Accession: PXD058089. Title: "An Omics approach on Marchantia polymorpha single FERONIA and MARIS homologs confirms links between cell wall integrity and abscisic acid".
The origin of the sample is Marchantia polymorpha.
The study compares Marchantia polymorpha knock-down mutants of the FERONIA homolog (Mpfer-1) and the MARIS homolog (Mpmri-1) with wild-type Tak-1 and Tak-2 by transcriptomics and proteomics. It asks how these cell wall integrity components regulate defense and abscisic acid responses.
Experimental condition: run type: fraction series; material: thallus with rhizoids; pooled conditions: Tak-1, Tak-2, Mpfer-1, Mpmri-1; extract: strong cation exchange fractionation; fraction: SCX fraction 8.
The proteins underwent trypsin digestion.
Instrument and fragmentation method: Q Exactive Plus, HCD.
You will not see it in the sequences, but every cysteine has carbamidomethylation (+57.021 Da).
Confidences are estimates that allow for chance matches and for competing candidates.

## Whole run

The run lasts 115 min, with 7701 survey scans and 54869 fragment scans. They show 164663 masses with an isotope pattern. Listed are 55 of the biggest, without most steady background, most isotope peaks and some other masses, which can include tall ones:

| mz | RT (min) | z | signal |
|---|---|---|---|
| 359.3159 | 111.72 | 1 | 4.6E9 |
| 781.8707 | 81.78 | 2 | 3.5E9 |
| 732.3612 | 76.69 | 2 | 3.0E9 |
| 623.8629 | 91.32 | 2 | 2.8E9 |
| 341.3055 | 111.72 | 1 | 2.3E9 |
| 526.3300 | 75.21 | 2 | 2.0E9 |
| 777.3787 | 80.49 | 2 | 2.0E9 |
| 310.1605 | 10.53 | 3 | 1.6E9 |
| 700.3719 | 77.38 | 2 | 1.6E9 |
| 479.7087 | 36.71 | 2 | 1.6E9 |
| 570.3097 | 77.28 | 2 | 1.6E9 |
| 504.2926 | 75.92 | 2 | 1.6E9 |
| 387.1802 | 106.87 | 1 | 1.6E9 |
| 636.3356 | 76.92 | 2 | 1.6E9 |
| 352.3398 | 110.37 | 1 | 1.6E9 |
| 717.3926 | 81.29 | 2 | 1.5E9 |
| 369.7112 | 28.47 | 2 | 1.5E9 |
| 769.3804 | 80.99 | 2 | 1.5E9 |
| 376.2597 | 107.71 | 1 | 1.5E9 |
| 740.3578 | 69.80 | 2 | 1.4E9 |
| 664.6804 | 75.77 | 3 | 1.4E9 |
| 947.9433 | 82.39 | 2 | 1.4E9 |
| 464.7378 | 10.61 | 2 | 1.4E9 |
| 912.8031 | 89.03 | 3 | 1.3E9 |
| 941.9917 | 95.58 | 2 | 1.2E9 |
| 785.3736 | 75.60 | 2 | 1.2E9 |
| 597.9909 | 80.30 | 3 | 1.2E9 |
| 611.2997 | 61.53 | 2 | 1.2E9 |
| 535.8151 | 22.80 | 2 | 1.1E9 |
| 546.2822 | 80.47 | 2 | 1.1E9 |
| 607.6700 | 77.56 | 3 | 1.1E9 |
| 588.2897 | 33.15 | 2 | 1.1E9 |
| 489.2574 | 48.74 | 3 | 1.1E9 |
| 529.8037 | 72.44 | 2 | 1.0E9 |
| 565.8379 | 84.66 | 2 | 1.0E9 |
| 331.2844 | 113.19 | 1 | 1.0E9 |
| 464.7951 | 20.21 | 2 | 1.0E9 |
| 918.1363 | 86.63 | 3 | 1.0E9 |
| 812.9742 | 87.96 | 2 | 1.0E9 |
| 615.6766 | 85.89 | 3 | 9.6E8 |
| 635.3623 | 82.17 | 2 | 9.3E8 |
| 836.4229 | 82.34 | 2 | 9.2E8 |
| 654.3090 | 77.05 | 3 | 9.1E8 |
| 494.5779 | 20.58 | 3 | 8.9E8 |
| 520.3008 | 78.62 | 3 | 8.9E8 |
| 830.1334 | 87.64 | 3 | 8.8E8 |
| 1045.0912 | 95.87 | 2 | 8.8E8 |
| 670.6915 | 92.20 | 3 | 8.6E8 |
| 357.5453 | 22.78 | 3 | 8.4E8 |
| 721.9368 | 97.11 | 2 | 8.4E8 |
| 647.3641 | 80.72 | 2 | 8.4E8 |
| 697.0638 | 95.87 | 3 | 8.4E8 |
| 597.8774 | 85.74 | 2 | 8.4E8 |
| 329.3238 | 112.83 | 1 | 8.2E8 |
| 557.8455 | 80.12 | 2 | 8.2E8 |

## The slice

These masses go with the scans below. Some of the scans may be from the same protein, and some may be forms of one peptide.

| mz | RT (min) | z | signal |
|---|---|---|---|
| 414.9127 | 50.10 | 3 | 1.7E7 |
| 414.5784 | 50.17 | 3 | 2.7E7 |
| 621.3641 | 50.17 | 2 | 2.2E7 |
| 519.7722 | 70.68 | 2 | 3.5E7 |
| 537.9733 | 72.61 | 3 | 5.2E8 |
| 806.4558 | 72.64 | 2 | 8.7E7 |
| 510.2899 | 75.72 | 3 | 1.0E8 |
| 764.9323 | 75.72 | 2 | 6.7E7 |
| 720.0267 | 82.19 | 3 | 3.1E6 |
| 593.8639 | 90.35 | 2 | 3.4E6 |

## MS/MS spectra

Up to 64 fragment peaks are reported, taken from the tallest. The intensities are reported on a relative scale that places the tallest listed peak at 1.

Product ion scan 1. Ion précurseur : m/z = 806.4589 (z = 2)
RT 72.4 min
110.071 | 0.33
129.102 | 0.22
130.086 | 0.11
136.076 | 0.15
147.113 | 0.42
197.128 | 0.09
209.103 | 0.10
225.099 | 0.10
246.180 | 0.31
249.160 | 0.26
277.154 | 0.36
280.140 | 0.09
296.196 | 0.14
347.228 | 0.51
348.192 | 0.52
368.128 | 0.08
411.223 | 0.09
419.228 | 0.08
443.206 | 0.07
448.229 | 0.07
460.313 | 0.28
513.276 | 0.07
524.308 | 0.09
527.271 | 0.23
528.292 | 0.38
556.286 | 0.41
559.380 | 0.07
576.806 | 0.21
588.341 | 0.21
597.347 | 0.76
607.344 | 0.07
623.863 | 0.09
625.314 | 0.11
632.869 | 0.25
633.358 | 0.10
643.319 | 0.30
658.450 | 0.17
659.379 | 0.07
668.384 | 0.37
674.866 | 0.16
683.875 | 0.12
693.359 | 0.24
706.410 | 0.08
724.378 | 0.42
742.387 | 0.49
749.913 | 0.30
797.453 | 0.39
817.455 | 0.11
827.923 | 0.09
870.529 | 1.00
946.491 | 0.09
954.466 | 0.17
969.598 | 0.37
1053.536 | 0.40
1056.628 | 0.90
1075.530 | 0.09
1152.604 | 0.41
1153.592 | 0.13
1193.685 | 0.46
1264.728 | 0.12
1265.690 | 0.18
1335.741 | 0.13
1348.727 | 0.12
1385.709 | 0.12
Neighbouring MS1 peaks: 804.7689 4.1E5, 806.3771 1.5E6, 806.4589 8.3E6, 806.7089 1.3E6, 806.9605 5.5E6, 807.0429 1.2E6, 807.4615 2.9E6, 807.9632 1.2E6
Peptide matches: {"IYAAHSVPDVVITVK": "99%"}
Protein: Phospholipase D (Mp_3g10710, A0AAF6AZG3)
Assignments: 870.53 (y8) | 1056.63 (y10) | 597.35 (y11++) | 348.19 (b3) | 347.23 (y3) | 742.39 (b7) | 1193.69 (y11) | 147.11 (y1) | 724.38 (b7-H2O) | 1152.60 (b11) | 556.29 (b5) | 1053.54 (b10) | 797.45 (parent-H2O++) | 528.29 (a5) | 668.38 (y13++) | 969.60 (y9) | 277.15 (b2) | 110.07 (imm. H) | 246.18 (y2) | 749.91 (y14++) | 643.32 (b6) | 460.31 (y4) | 249.16 (a2) | 632.87 (y12++) | 527.27 (b10++) | 129.10 (y1-H2O) | 576.81 (b11++) | 588.34 (y11-H2O++) | 1265.69 (b12) | 658.45 (y6) | 954.47 (b9) | 674.87 (b13-H2O++) | 136.08 (imm. Y) | 1264.73 (y12) | 683.88 (b13++) | 1348.73 (b13-H2O) | 625.31 (b6-H2O) | 130.09 (y1-NH3) | 209.10 (int AH) | 225.10 (int HS) | 524.31 (int PDVVI) | 411.22 (int VPDV) | 623.86 (y12-H2O++) | 197.13 (int VP) | 280.14 (int AAH) | 419.23 (b4) | 559.38 (y5) | 443.21 (int YAAH) | 659.38 (y13-H2O++)

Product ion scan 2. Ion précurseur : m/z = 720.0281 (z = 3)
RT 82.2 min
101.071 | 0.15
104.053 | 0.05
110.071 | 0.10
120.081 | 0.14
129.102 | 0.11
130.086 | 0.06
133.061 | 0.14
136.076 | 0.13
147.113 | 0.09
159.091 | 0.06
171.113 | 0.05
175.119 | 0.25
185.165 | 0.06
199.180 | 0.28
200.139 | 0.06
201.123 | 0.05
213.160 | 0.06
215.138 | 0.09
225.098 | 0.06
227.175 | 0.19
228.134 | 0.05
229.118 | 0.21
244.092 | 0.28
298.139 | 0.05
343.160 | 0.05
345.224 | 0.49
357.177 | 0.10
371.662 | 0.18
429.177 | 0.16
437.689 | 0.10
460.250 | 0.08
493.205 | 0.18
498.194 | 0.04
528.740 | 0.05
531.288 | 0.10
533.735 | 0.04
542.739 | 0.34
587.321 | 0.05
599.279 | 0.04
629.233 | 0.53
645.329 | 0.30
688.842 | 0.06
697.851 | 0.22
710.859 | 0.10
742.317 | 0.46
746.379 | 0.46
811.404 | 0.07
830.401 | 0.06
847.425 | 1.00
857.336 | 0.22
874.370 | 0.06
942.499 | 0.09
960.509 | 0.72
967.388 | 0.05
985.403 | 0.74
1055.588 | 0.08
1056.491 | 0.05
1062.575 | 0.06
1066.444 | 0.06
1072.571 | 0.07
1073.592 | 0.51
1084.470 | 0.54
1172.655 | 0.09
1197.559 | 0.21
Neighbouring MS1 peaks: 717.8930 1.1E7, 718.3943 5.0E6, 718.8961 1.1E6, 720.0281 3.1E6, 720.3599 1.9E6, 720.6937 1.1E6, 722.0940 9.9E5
Peptide matches: {"HSESGMIDQVLLTTNADGLR picked at isotope +1": "99%"}
Protein: DNA-directed RNA polymerase subunit beta (AXG93_464s1090, A0A176WSU4)
Assignments: 847.43 (y8) | 985.40 (b9) | 960.51 (y9) | 1084.47 (b10) | 629.23 (b6) | 1073.59 (y10) | 345.22 (y3) | 746.38 (y7) | 742.32 (b7) | 542.74 (b10++) | 645.33 (y6) | 244.09 (int DQ) | 199.18 (int LL-CO) | 175.12 (y1) | 857.34 (b8) | 1197.56 (b11) | 229.12 (int ID) | 227.18 (int LL) | 371.66 (b7++) | 493.21 (b9++) | 429.18 (b8++) | 101.07 (imm. Q) | 110.07 (imm. H) | 531.29 (y5) | 357.18 (int IDQ) | 1172.66 (y11) | 942.50 (y9-H2O) | 215.14 (int LT) | 460.25 (y4) | 1055.59 (y10-H2O) | 213.16 (int VL) | 185.17 (int VL-CO) | 200.14 (int QV-CO) | 830.40 (y8-NH3) | 225.10 (b2) | 967.39 (b9-H2O) | 201.12 (int ID-CO) | 228.13 (int QV) | 104.05 (imm. M) | 171.11 (int GL) | 343.16 (int DQV) | 498.19 (b5) | 533.74 (b10-H2O++) | 599.28 (b11++)

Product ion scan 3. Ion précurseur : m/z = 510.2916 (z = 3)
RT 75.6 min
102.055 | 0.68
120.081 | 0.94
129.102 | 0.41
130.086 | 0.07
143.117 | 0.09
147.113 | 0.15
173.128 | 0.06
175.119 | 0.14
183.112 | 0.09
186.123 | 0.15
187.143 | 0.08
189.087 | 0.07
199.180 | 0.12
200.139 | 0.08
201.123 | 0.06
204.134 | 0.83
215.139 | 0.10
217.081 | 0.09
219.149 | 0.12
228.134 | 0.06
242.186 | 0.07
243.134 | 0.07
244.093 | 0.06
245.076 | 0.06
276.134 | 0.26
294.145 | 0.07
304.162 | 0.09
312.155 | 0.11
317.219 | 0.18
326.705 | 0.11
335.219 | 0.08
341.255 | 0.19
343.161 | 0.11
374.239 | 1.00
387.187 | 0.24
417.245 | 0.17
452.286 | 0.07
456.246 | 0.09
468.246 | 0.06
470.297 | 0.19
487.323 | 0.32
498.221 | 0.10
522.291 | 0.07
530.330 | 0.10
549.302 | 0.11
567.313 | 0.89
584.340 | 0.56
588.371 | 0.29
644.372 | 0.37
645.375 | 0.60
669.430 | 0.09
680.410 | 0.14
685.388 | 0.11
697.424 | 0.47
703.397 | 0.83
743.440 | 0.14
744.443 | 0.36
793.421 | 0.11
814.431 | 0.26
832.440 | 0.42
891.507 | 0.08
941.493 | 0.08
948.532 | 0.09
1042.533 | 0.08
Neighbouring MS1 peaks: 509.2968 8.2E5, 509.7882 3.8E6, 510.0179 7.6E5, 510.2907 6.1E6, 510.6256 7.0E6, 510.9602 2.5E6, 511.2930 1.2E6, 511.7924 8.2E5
Peptide matches: {"KLVENIEDTIGIGK": "99%"}
Protein: Phospholipase D (Mp_3g10710, A0AAF6AZG3)
Assignments: 374.24 (y4) | 567.31 (b5-NH3) | 703.40 (y7) | 204.13 (y2) | 102.06 (imm. E) | 584.34 (b5) | 697.42 (b6) | 832.44 (y8) | 129.10 (y1-H2O) | 487.32 (y5) | 588.37 (y6) | 814.43 (y8-H2O) | 387.19 (int DTIG) | 341.26 (b3) | 470.30 (b4) | 317.22 (y3) | 186.12 (y2-H2O) | 147.11 (y1) | 685.39 (y7-H2O) | 343.16 (int VEN) | 215.14 (int TI) | 669.43 (a6) | 217.08 (int DT) | 456.25 (int LVEN) | 941.49 (b8) | 187.14 (int TI-CO) | 200.14 (int NI-CO) | 1042.53 (b9) | 452.29 (b4-H2O) | 189.09 (int DT-CO) | 130.09 (y1-NH3) | 242.19 (b2) | 243.13 (int IE) | 228.13 (int NI) | 244.09 (int EN) | 245.08 (int ED)
Further peaks fit a co-eluting peptide: AGFVNLIER/2 at m/z 509.79, with 175.12 (y1) | 276.13 (b3) | 304.16 (y2) | 417.25 (y3) | 530.33 (y4) | 644.37 (y5) | 743.44 (y6)

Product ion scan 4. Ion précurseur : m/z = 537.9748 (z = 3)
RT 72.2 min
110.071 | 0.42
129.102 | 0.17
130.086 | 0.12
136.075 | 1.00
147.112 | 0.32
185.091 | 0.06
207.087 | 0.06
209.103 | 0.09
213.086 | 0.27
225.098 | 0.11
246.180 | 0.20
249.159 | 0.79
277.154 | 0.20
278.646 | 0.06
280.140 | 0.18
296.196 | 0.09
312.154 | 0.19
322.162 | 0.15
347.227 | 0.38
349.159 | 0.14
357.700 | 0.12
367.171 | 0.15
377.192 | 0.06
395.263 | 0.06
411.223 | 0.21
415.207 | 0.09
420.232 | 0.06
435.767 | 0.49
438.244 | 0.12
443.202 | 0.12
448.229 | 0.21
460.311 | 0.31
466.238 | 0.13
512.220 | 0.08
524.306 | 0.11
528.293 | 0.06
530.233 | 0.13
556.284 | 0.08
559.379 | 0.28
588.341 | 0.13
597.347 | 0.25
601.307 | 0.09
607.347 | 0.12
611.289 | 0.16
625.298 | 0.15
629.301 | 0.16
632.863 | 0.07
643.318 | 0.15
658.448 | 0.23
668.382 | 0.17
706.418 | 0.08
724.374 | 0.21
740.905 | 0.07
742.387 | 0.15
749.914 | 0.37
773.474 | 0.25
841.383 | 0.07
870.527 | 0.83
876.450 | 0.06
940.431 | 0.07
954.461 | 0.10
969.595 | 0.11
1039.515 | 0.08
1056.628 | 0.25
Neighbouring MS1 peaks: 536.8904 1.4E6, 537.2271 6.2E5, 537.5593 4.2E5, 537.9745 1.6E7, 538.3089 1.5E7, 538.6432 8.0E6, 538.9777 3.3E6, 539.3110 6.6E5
Same neutral mass as scan 1, in a different charge state and at about the same time. Shared peaks include scan 1's y6, y8, y9, y10, y11++, y12++, y13++ and y14++.
Peptide matches: {"IYAAHSVPDVVITVK": "99%"}
Protein: Phospholipase D (Mp_3g10710, A0AAF6AZG3)
Assignments: 136.08 (imm. Y) | 870.53 (y8) | 249.16 (a2) | 435.77 (y8++) | 110.07 (imm. H) | 347.23 (y3) | 749.91 (y14++) | 147.11 (y1) | 460.31 (y4) | 559.38 (y5) | 213.09 (int PD) | 1056.63 (y10) | 773.47 (y7) | 597.35 (y11++) | 658.45 (y6) | 724.37 (b7-H2O) | 411.22 (int VPDV) | 277.15 (b2) | 246.18 (y2) | 312.15 (int VPD) | 280.14 (int AAH) | 129.10 (y1-H2O) | 668.38 (y13++) | 367.17 (int AAHS) | 742.39 (b7) | 643.32 (b6) | 322.16 (b6++) | 588.34 (y11-H2O++) | 130.09 (y1-NH3) | 443.20 (int YAAH) | 225.10 (int HS) | 969.60 (y9) | 524.31 (int PDVVI) | 954.46 (b9) | 209.10 (int AH) | 556.28 (b5) | 632.86 (y12++) | 740.91 (y14-H2O++) | 185.09 (int PD-CO) | 528.29 (a5) | 278.65 (b5++) | 207.09 (int HS-H2O)

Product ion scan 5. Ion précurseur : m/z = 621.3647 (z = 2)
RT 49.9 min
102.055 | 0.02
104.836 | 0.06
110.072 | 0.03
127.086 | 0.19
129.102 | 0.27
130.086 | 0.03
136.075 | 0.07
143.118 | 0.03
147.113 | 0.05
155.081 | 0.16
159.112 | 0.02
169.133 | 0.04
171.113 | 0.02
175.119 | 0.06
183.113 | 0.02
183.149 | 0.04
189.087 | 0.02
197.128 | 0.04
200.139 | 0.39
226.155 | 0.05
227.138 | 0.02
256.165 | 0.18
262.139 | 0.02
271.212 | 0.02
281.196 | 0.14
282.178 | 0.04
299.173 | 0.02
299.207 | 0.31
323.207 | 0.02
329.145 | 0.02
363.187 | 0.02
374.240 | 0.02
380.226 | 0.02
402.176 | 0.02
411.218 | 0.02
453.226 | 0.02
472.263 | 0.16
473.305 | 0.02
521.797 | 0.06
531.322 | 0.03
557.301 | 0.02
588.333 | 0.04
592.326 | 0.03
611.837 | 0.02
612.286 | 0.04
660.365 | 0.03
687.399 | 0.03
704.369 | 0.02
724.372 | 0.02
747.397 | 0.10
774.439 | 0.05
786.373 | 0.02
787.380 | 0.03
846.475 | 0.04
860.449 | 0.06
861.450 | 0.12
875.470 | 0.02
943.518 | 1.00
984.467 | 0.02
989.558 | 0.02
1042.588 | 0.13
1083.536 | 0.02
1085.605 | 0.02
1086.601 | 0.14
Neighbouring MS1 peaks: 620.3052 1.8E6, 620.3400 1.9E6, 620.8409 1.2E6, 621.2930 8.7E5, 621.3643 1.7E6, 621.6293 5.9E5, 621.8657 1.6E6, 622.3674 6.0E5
Peptide matches: {"AKVPVSEVLSGR": "99%"}
Protein: Phospholipase D (Mp_3g10710, A0AAF6AZG3)
Assignments: 943.52 (y9) | 200.14 (b2) | 299.21 (b3) | 472.26 (y9++) | 281.20 (b3-H2O) | 1042.59 (y10) | 747.40 (y7) | 521.80 (y10++) | 175.12 (y1) | 169.13 (int VP-CO) | 197.13 (int VP) | 282.18 (b3-NH3) | 531.32 (y5) | 660.37 (y6) | 271.21 (a3) | 102.06 (imm. E) | 183.11 (b2-NH3)
Further peaks fit a co-eluting peptide: YTHYM(+15.99)TSSTSVDVNLK/3 at m/z 621.29, with 147.11 (y1) | 374.24 (y3) | 402.18 (b3) | 473.31 (y4) | 588.33 (y5) | 687.40 (y6) | 774.44 (y7)

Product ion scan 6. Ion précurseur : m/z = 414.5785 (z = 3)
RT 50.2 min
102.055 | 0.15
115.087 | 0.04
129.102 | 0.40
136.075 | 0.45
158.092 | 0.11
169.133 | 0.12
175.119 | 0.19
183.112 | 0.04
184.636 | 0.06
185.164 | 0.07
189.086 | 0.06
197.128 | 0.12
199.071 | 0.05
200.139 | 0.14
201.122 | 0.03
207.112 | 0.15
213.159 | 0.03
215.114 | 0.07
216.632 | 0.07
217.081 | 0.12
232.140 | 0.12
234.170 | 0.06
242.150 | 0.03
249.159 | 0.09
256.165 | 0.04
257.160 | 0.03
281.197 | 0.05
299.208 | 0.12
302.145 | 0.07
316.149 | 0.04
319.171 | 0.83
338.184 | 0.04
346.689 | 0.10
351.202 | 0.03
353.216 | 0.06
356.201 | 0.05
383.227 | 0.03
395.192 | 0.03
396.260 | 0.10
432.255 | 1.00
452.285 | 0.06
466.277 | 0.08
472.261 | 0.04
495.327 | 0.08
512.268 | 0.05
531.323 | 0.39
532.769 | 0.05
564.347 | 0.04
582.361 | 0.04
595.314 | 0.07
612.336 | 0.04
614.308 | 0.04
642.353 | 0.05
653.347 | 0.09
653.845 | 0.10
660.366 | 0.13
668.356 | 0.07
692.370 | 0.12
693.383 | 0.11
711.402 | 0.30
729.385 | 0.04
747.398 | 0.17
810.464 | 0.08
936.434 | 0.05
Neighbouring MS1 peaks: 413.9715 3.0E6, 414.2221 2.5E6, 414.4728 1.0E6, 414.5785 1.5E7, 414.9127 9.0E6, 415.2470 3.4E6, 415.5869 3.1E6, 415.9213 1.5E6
Same neutral mass as scan 5, in a different charge state and at about the same time. The peaks in common include that scan's b2, b3, y1, y5, y6, y7 and y9++.
Peptide matches: {"AKVPVSEVLSGR": "98%"}
Protein: Phospholipase D (Mp_3g10710, A0AAF6AZG3)
Assignments: 432.26 (y4) | 319.17 (y3) | 531.32 (y5) | 711.40 (b7) | 175.12 (y1) | 747.40 (y7) | 102.06 (imm. E) | 200.14 (b2) | 660.37 (y6) | 232.14 (y2) | 299.21 (b3) | 169.13 (int VP-CO) | 217.08 (int SE) | 197.13 (int VP) | 158.09 (y1-NH3) | 396.26 (b4) | 495.33 (b5) | 810.46 (b8) | 216.63 (y4++) | 302.15 (y3-NH3) | 185.16 (int VL-CO) | 215.11 (y2-NH3) | 189.09 (int SE-CO) | 512.27 (int PVSEV) | 642.35 (y6-H2O) | 281.20 (b3-H2O) | 199.07 (int SE-H2O) | 356.20 (b7++) | 729.39 (y7-H2O) | 183.11 (b2-NH3) | 564.35 (b6-H2O) | 472.26 (y9++) | 316.15 (int VSE) | 582.36 (b6) | 213.16 (int VL) | 383.23 (int VPVS) | 201.12 (int LS) | 257.16 (y5-H2O++)

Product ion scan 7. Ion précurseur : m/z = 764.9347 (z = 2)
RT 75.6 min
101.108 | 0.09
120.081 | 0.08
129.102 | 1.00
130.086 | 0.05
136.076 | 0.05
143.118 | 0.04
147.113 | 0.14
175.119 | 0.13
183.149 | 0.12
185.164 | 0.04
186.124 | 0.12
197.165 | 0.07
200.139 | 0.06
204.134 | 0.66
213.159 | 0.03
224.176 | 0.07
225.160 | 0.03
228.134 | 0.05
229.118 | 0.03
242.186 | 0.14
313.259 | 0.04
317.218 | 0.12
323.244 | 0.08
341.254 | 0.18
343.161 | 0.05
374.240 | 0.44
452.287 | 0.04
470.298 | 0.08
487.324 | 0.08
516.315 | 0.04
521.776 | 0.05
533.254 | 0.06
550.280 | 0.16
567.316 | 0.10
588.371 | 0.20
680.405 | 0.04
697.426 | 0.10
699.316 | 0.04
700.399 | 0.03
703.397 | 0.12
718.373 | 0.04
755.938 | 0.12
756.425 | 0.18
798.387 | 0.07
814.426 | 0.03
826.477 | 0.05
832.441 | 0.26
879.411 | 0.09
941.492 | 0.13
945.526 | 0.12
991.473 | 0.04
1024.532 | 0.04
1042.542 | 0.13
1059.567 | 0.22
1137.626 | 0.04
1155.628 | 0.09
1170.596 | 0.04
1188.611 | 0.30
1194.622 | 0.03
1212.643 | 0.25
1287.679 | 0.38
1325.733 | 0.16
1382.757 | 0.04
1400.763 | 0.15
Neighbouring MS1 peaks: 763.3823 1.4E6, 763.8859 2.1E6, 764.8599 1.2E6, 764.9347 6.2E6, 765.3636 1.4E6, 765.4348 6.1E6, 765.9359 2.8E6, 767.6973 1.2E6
Same neutral mass as scan 3, in a different charge state and at about the same time. Shared peaks include that scan's y1, y2, y3, y4, y5, y6, y7 and y8.
Peptide matches: {"KLVENIEDTIGIGK": "99%"}
Protein: Phospholipase D (Mp_3g10710, A0AAF6AZG3)
Assignments: 129.10 (y1-H2O) | 204.13 (y2) | 374.24 (y4) | 1287.68 (y12) | 1188.61 (y11) | 832.44 (y8) | 1212.64 (b11) | 1059.57 (y10) | 588.37 (y6) | 341.25 (b3) | 756.43 (parent-NH3++) | 1325.73 (b12) | 1400.76 (y13) | 242.19 (b2) | 147.11 (y1) | 941.49 (b8) | 1042.54 (b9) | 317.22 (y3) | 186.12 (y2-H2O) | 945.53 (y9) | 703.40 (y7) | 697.43 (b6) | 567.32 (b5-NH3) | 1155.63 (b10) | 101.11 (a1) | 487.32 (y5) | 323.24 (b3-H2O) | 470.30 (b4) | 224.18 (b2-H2O) | 200.14 (int NI-CO) | 130.09 (y1-NH3) | 343.16 (int VEN) | 228.13 (int NI) | 521.78 (b9++) | 1382.76 (b13) | 1170.60 (y11-H2O) | 1024.53 (b9-H2O) | 185.16 (int LV-CO) | 313.26 (a3) | 452.29 (b4-H2O) | 229.12 (int VE) | 213.16 (int LV) | 225.16 (b2-NH3) | 814.43 (y8-H2O)

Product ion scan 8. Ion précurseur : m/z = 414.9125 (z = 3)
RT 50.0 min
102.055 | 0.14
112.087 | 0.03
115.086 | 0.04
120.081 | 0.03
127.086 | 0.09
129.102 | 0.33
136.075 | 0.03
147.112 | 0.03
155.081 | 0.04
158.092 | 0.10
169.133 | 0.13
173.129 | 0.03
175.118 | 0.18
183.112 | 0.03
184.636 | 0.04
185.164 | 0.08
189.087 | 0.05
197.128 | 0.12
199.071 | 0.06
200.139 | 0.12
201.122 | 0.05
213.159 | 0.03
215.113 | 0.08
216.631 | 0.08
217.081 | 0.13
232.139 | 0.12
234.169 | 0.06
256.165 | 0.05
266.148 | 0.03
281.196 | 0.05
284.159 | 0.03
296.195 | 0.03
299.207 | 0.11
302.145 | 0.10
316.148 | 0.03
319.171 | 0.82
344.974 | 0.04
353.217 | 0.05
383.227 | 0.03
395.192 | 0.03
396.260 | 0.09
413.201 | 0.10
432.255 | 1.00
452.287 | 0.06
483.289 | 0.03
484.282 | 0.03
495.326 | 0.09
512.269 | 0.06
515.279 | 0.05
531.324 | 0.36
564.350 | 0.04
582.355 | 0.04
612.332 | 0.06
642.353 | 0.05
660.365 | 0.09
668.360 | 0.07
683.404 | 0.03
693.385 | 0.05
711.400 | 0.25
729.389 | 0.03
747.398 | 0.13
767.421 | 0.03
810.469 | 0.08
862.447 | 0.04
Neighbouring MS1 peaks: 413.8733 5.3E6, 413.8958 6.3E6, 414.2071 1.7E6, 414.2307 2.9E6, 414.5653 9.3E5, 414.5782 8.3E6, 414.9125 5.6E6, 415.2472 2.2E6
Peptide matches: {"AKVPVSEVLSGR picked at isotope +1": "98%"}
Protein: Phospholipase D (Mp_3g10710, A0AAF6AZG3)
Assignments: 432.26 (y4) | 319.17 (y3) | 531.32 (y5) | 711.40 (b7) | 175.12 (y1) | 102.06 (imm. E) | 747.40 (y7) | 217.08 (int SE) | 169.13 (int VP-CO) | 232.14 (y2) | 200.14 (b2) | 197.13 (int VP) | 299.21 (b3) | 158.09 (y1-NH3) | 413.20 (int PVSE) | 302.15 (y3-NH3) | 495.33 (b5) | 660.37 (y6) | 396.26 (b4) | 215.11 (y2-NH3) | 185.16 (int VL-CO) | 810.47 (b8) | 216.63 (y4++) | 512.27 (int PVSEV) | 199.07 (int SE-H2O) | 693.39 (b7-H2O) | 201.12 (int LS) | 642.35 (y6-H2O) | 189.09 (int SE-CO) | 281.20 (b3-H2O) | 564.35 (b6-H2O) | 582.36 (b6) | 112.09 (imm. R-NH3) | 284.16 (int PVS) | 183.11 (b2-NH3) | 266.15 (int PVS-H2O) | 173.13 (int LS-CO) | 729.39 (y7-H2O) | 383.23 (int VPVS) | 296.20 (int VPV) | 316.15 (int VSE) | 683.40 (a7) | 213.16 (int VL)

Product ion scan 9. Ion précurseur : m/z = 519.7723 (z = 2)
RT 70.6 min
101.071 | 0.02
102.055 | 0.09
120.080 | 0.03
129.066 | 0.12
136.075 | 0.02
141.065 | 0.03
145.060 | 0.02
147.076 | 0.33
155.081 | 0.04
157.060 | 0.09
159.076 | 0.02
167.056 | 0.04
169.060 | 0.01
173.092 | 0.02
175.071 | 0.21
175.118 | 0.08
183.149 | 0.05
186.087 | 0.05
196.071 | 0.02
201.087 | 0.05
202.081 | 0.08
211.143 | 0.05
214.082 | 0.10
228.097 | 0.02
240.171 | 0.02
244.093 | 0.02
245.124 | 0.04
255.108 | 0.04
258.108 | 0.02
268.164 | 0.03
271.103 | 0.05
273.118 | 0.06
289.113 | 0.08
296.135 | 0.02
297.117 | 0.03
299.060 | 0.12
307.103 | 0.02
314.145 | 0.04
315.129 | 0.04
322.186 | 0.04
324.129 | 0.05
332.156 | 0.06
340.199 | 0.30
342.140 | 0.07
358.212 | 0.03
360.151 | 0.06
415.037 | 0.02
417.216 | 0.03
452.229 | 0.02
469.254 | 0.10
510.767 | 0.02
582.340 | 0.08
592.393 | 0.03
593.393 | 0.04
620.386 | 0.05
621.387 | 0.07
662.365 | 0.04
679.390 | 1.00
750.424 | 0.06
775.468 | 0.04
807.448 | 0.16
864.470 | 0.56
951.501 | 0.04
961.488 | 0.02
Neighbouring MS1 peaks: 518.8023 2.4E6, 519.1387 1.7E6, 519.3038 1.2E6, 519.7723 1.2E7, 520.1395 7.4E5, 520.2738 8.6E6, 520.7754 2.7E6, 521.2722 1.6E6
Peptide matches: {"SSGGAPLFFR": "99%"}
Protein: Phospholipase D (Mp_3g10710, A0AAF6AZG3)
Assignments: 679.39 (y5) | 864.47 (y8) | 147.08 (a2) | 340.20 (y5++) | 175.07 (b2) | 807.45 (y7) | 129.07 (int GA) | 214.08 (b3-H2O) | 469.25 (y3) | 157.06 (b2-H2O) | 289.11 (b4) | 175.12 (y1) | 202.08 (int SGG) | 582.34 (y4) | 342.14 (b5-H2O) | 750.42 (y6) | 360.15 (b5) | 273.12 (int SGGA) | 332.16 (a5) | 271.10 (b4-H2O) | 211.14 (int PL) | 183.15 (int PL-CO) | 186.09 (int GGA) | 322.19 (y2) | 662.37 (y5-NH3) | 951.50 (y9) | 120.08 (imm. F) | 358.21 (int PLF) | 452.23 (y3-NH3) | 145.06 (int SG) | 101.07 (int GA-CO) | 510.77 (parent-H2O++)

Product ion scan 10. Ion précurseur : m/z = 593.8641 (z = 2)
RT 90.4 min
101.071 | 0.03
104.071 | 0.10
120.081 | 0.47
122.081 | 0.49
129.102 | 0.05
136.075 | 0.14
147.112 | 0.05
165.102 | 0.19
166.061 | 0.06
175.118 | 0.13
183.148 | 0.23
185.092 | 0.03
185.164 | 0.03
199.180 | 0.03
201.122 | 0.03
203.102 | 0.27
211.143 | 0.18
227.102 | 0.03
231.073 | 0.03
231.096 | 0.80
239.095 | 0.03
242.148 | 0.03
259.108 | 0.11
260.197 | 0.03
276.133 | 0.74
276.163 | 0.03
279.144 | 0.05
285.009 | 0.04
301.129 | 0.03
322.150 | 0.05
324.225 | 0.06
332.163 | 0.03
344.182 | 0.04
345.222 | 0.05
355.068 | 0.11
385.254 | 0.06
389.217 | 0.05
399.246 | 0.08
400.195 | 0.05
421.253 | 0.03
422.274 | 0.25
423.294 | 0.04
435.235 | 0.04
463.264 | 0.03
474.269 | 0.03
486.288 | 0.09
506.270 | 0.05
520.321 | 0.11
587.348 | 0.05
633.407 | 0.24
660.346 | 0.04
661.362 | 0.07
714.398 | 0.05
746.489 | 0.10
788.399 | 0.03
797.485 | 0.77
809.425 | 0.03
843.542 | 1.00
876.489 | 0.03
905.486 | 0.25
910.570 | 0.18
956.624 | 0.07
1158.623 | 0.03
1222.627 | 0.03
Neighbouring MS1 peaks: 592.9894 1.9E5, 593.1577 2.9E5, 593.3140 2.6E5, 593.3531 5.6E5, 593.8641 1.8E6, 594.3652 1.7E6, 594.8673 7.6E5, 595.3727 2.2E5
Peptide matches: {"TEIPIIVVFR": "99%"}
Protein: DNA-directed RNA polymerase subunit beta (AXG93_464s1090, A0A176WSU4)
Assignments: 843.54 (y7) | 231.10 (b2) | 120.08 (imm. F) | 203.10 (a2) | 422.27 (y7++) | 633.41 (y5) | 183.15 (int IP-CO) | 211.14 (int IP) | 175.12 (y1) | 520.32 (y4) | 746.49 (y6) | 956.62 (y8) | 324.23 (int IPI) | 344.18 (b3) | 423.29 (int PIIV) | 421.25 (y3)

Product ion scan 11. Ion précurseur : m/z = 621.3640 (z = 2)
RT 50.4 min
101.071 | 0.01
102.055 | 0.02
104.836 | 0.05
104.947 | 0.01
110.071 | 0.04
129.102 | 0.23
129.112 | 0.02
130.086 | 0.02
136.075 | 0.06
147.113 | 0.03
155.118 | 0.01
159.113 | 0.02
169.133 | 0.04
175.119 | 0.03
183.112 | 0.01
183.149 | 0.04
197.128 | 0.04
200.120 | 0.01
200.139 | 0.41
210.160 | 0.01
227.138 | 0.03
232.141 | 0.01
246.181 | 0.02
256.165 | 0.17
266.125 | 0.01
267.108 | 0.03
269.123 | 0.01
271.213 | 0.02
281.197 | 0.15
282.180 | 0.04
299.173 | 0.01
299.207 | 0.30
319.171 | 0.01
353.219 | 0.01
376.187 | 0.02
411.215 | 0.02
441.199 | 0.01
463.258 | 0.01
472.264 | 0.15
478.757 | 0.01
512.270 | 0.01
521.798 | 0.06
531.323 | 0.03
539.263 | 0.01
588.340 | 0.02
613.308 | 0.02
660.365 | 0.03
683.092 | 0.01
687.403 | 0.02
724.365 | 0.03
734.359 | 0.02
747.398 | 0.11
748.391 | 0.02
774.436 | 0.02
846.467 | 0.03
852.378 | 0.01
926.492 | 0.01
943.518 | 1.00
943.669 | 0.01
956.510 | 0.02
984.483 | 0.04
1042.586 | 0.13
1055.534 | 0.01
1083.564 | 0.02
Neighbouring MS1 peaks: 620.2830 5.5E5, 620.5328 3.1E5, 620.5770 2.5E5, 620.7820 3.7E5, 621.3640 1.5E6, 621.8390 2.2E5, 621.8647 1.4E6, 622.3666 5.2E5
The same neutral mass as scan 6, at another charge and at about the same time. Shared peaks include that scan's b3, y1, y2, y3, y5, y6, y7 and y9++.
Peptide matches: {"AKVPVSEVLSGR": "99%"}
Protein: Phospholipase D (Mp_3g10710, A0AAF6AZG3)
Assignments: 943.52 (y9) | 200.14 (b2) | 299.21 (b3) | 472.26 (y9++) | 281.20 (b3-H2O) | 1042.59 (y10) | 747.40 (y7) | 521.80 (y10++) | 169.13 (int VP-CO) | 282.18 (b3-NH3) | 197.13 (int VP) | 175.12 (y1) | 846.47 (y8) | 531.32 (y5) | 660.37 (y6) | 102.06 (imm. E) | 129.11 (imm. R) | 271.21 (a3) | 926.49 (y9-NH3) | 319.17 (y3) | 183.11 (b2-NH3) | 512.27 (int PVSEV) | 232.14 (y2) | 463.26 (y9-H2O++)

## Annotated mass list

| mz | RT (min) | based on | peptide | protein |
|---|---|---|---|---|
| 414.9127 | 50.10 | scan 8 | AKVPVSEVLSGR picked at isotope +1 | Phospholipase D (A0AAF6AZG3) |
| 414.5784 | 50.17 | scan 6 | AKVPVSEVLSGR | Phospholipase D (A0AAF6AZG3) |
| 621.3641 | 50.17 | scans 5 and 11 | AKVPVSEVLSGR | Phospholipase D (A0AAF6AZG3) |
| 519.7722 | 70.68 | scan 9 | SSGGAPLFFR | Phospholipase D (A0AAF6AZG3) |
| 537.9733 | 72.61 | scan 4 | IYAAHSVPDVVITVK | Phospholipase D (A0AAF6AZG3) |
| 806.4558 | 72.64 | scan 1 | IYAAHSVPDVVITVK | Phospholipase D (A0AAF6AZG3) |
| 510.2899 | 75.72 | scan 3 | KLVENIEDTIGIGK | Phospholipase D (A0AAF6AZG3) |
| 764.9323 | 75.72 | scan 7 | KLVENIEDTIGIGK | Phospholipase D (A0AAF6AZG3) |
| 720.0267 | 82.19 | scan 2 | HSESGMIDQVLLTTNADGLR picked at isotope +1 | DNA-directed RNA polymerase subunit beta (A0A176WSU4) |
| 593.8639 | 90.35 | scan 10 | TEIPIIVVFR | DNA-directed RNA polymerase subunit beta (A0A176WSU4) |

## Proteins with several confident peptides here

- Scans 1, 3, 4, 5, 6, 7, 8, 9 and 11: 4 peptides of Phospholipase D (Mp_3g10710, A0AAF6AZG3). These scans cover residues 26-49, 86-100 and 113-124 of its 812 residues.
- Scans 2 and 10: 2 peptides of DNA-directed RNA polymerase subunit beta (AXG93_464s1090, A0A176WSU4). These scans cover residues 266-275 and 948-967 of its 1235 residues.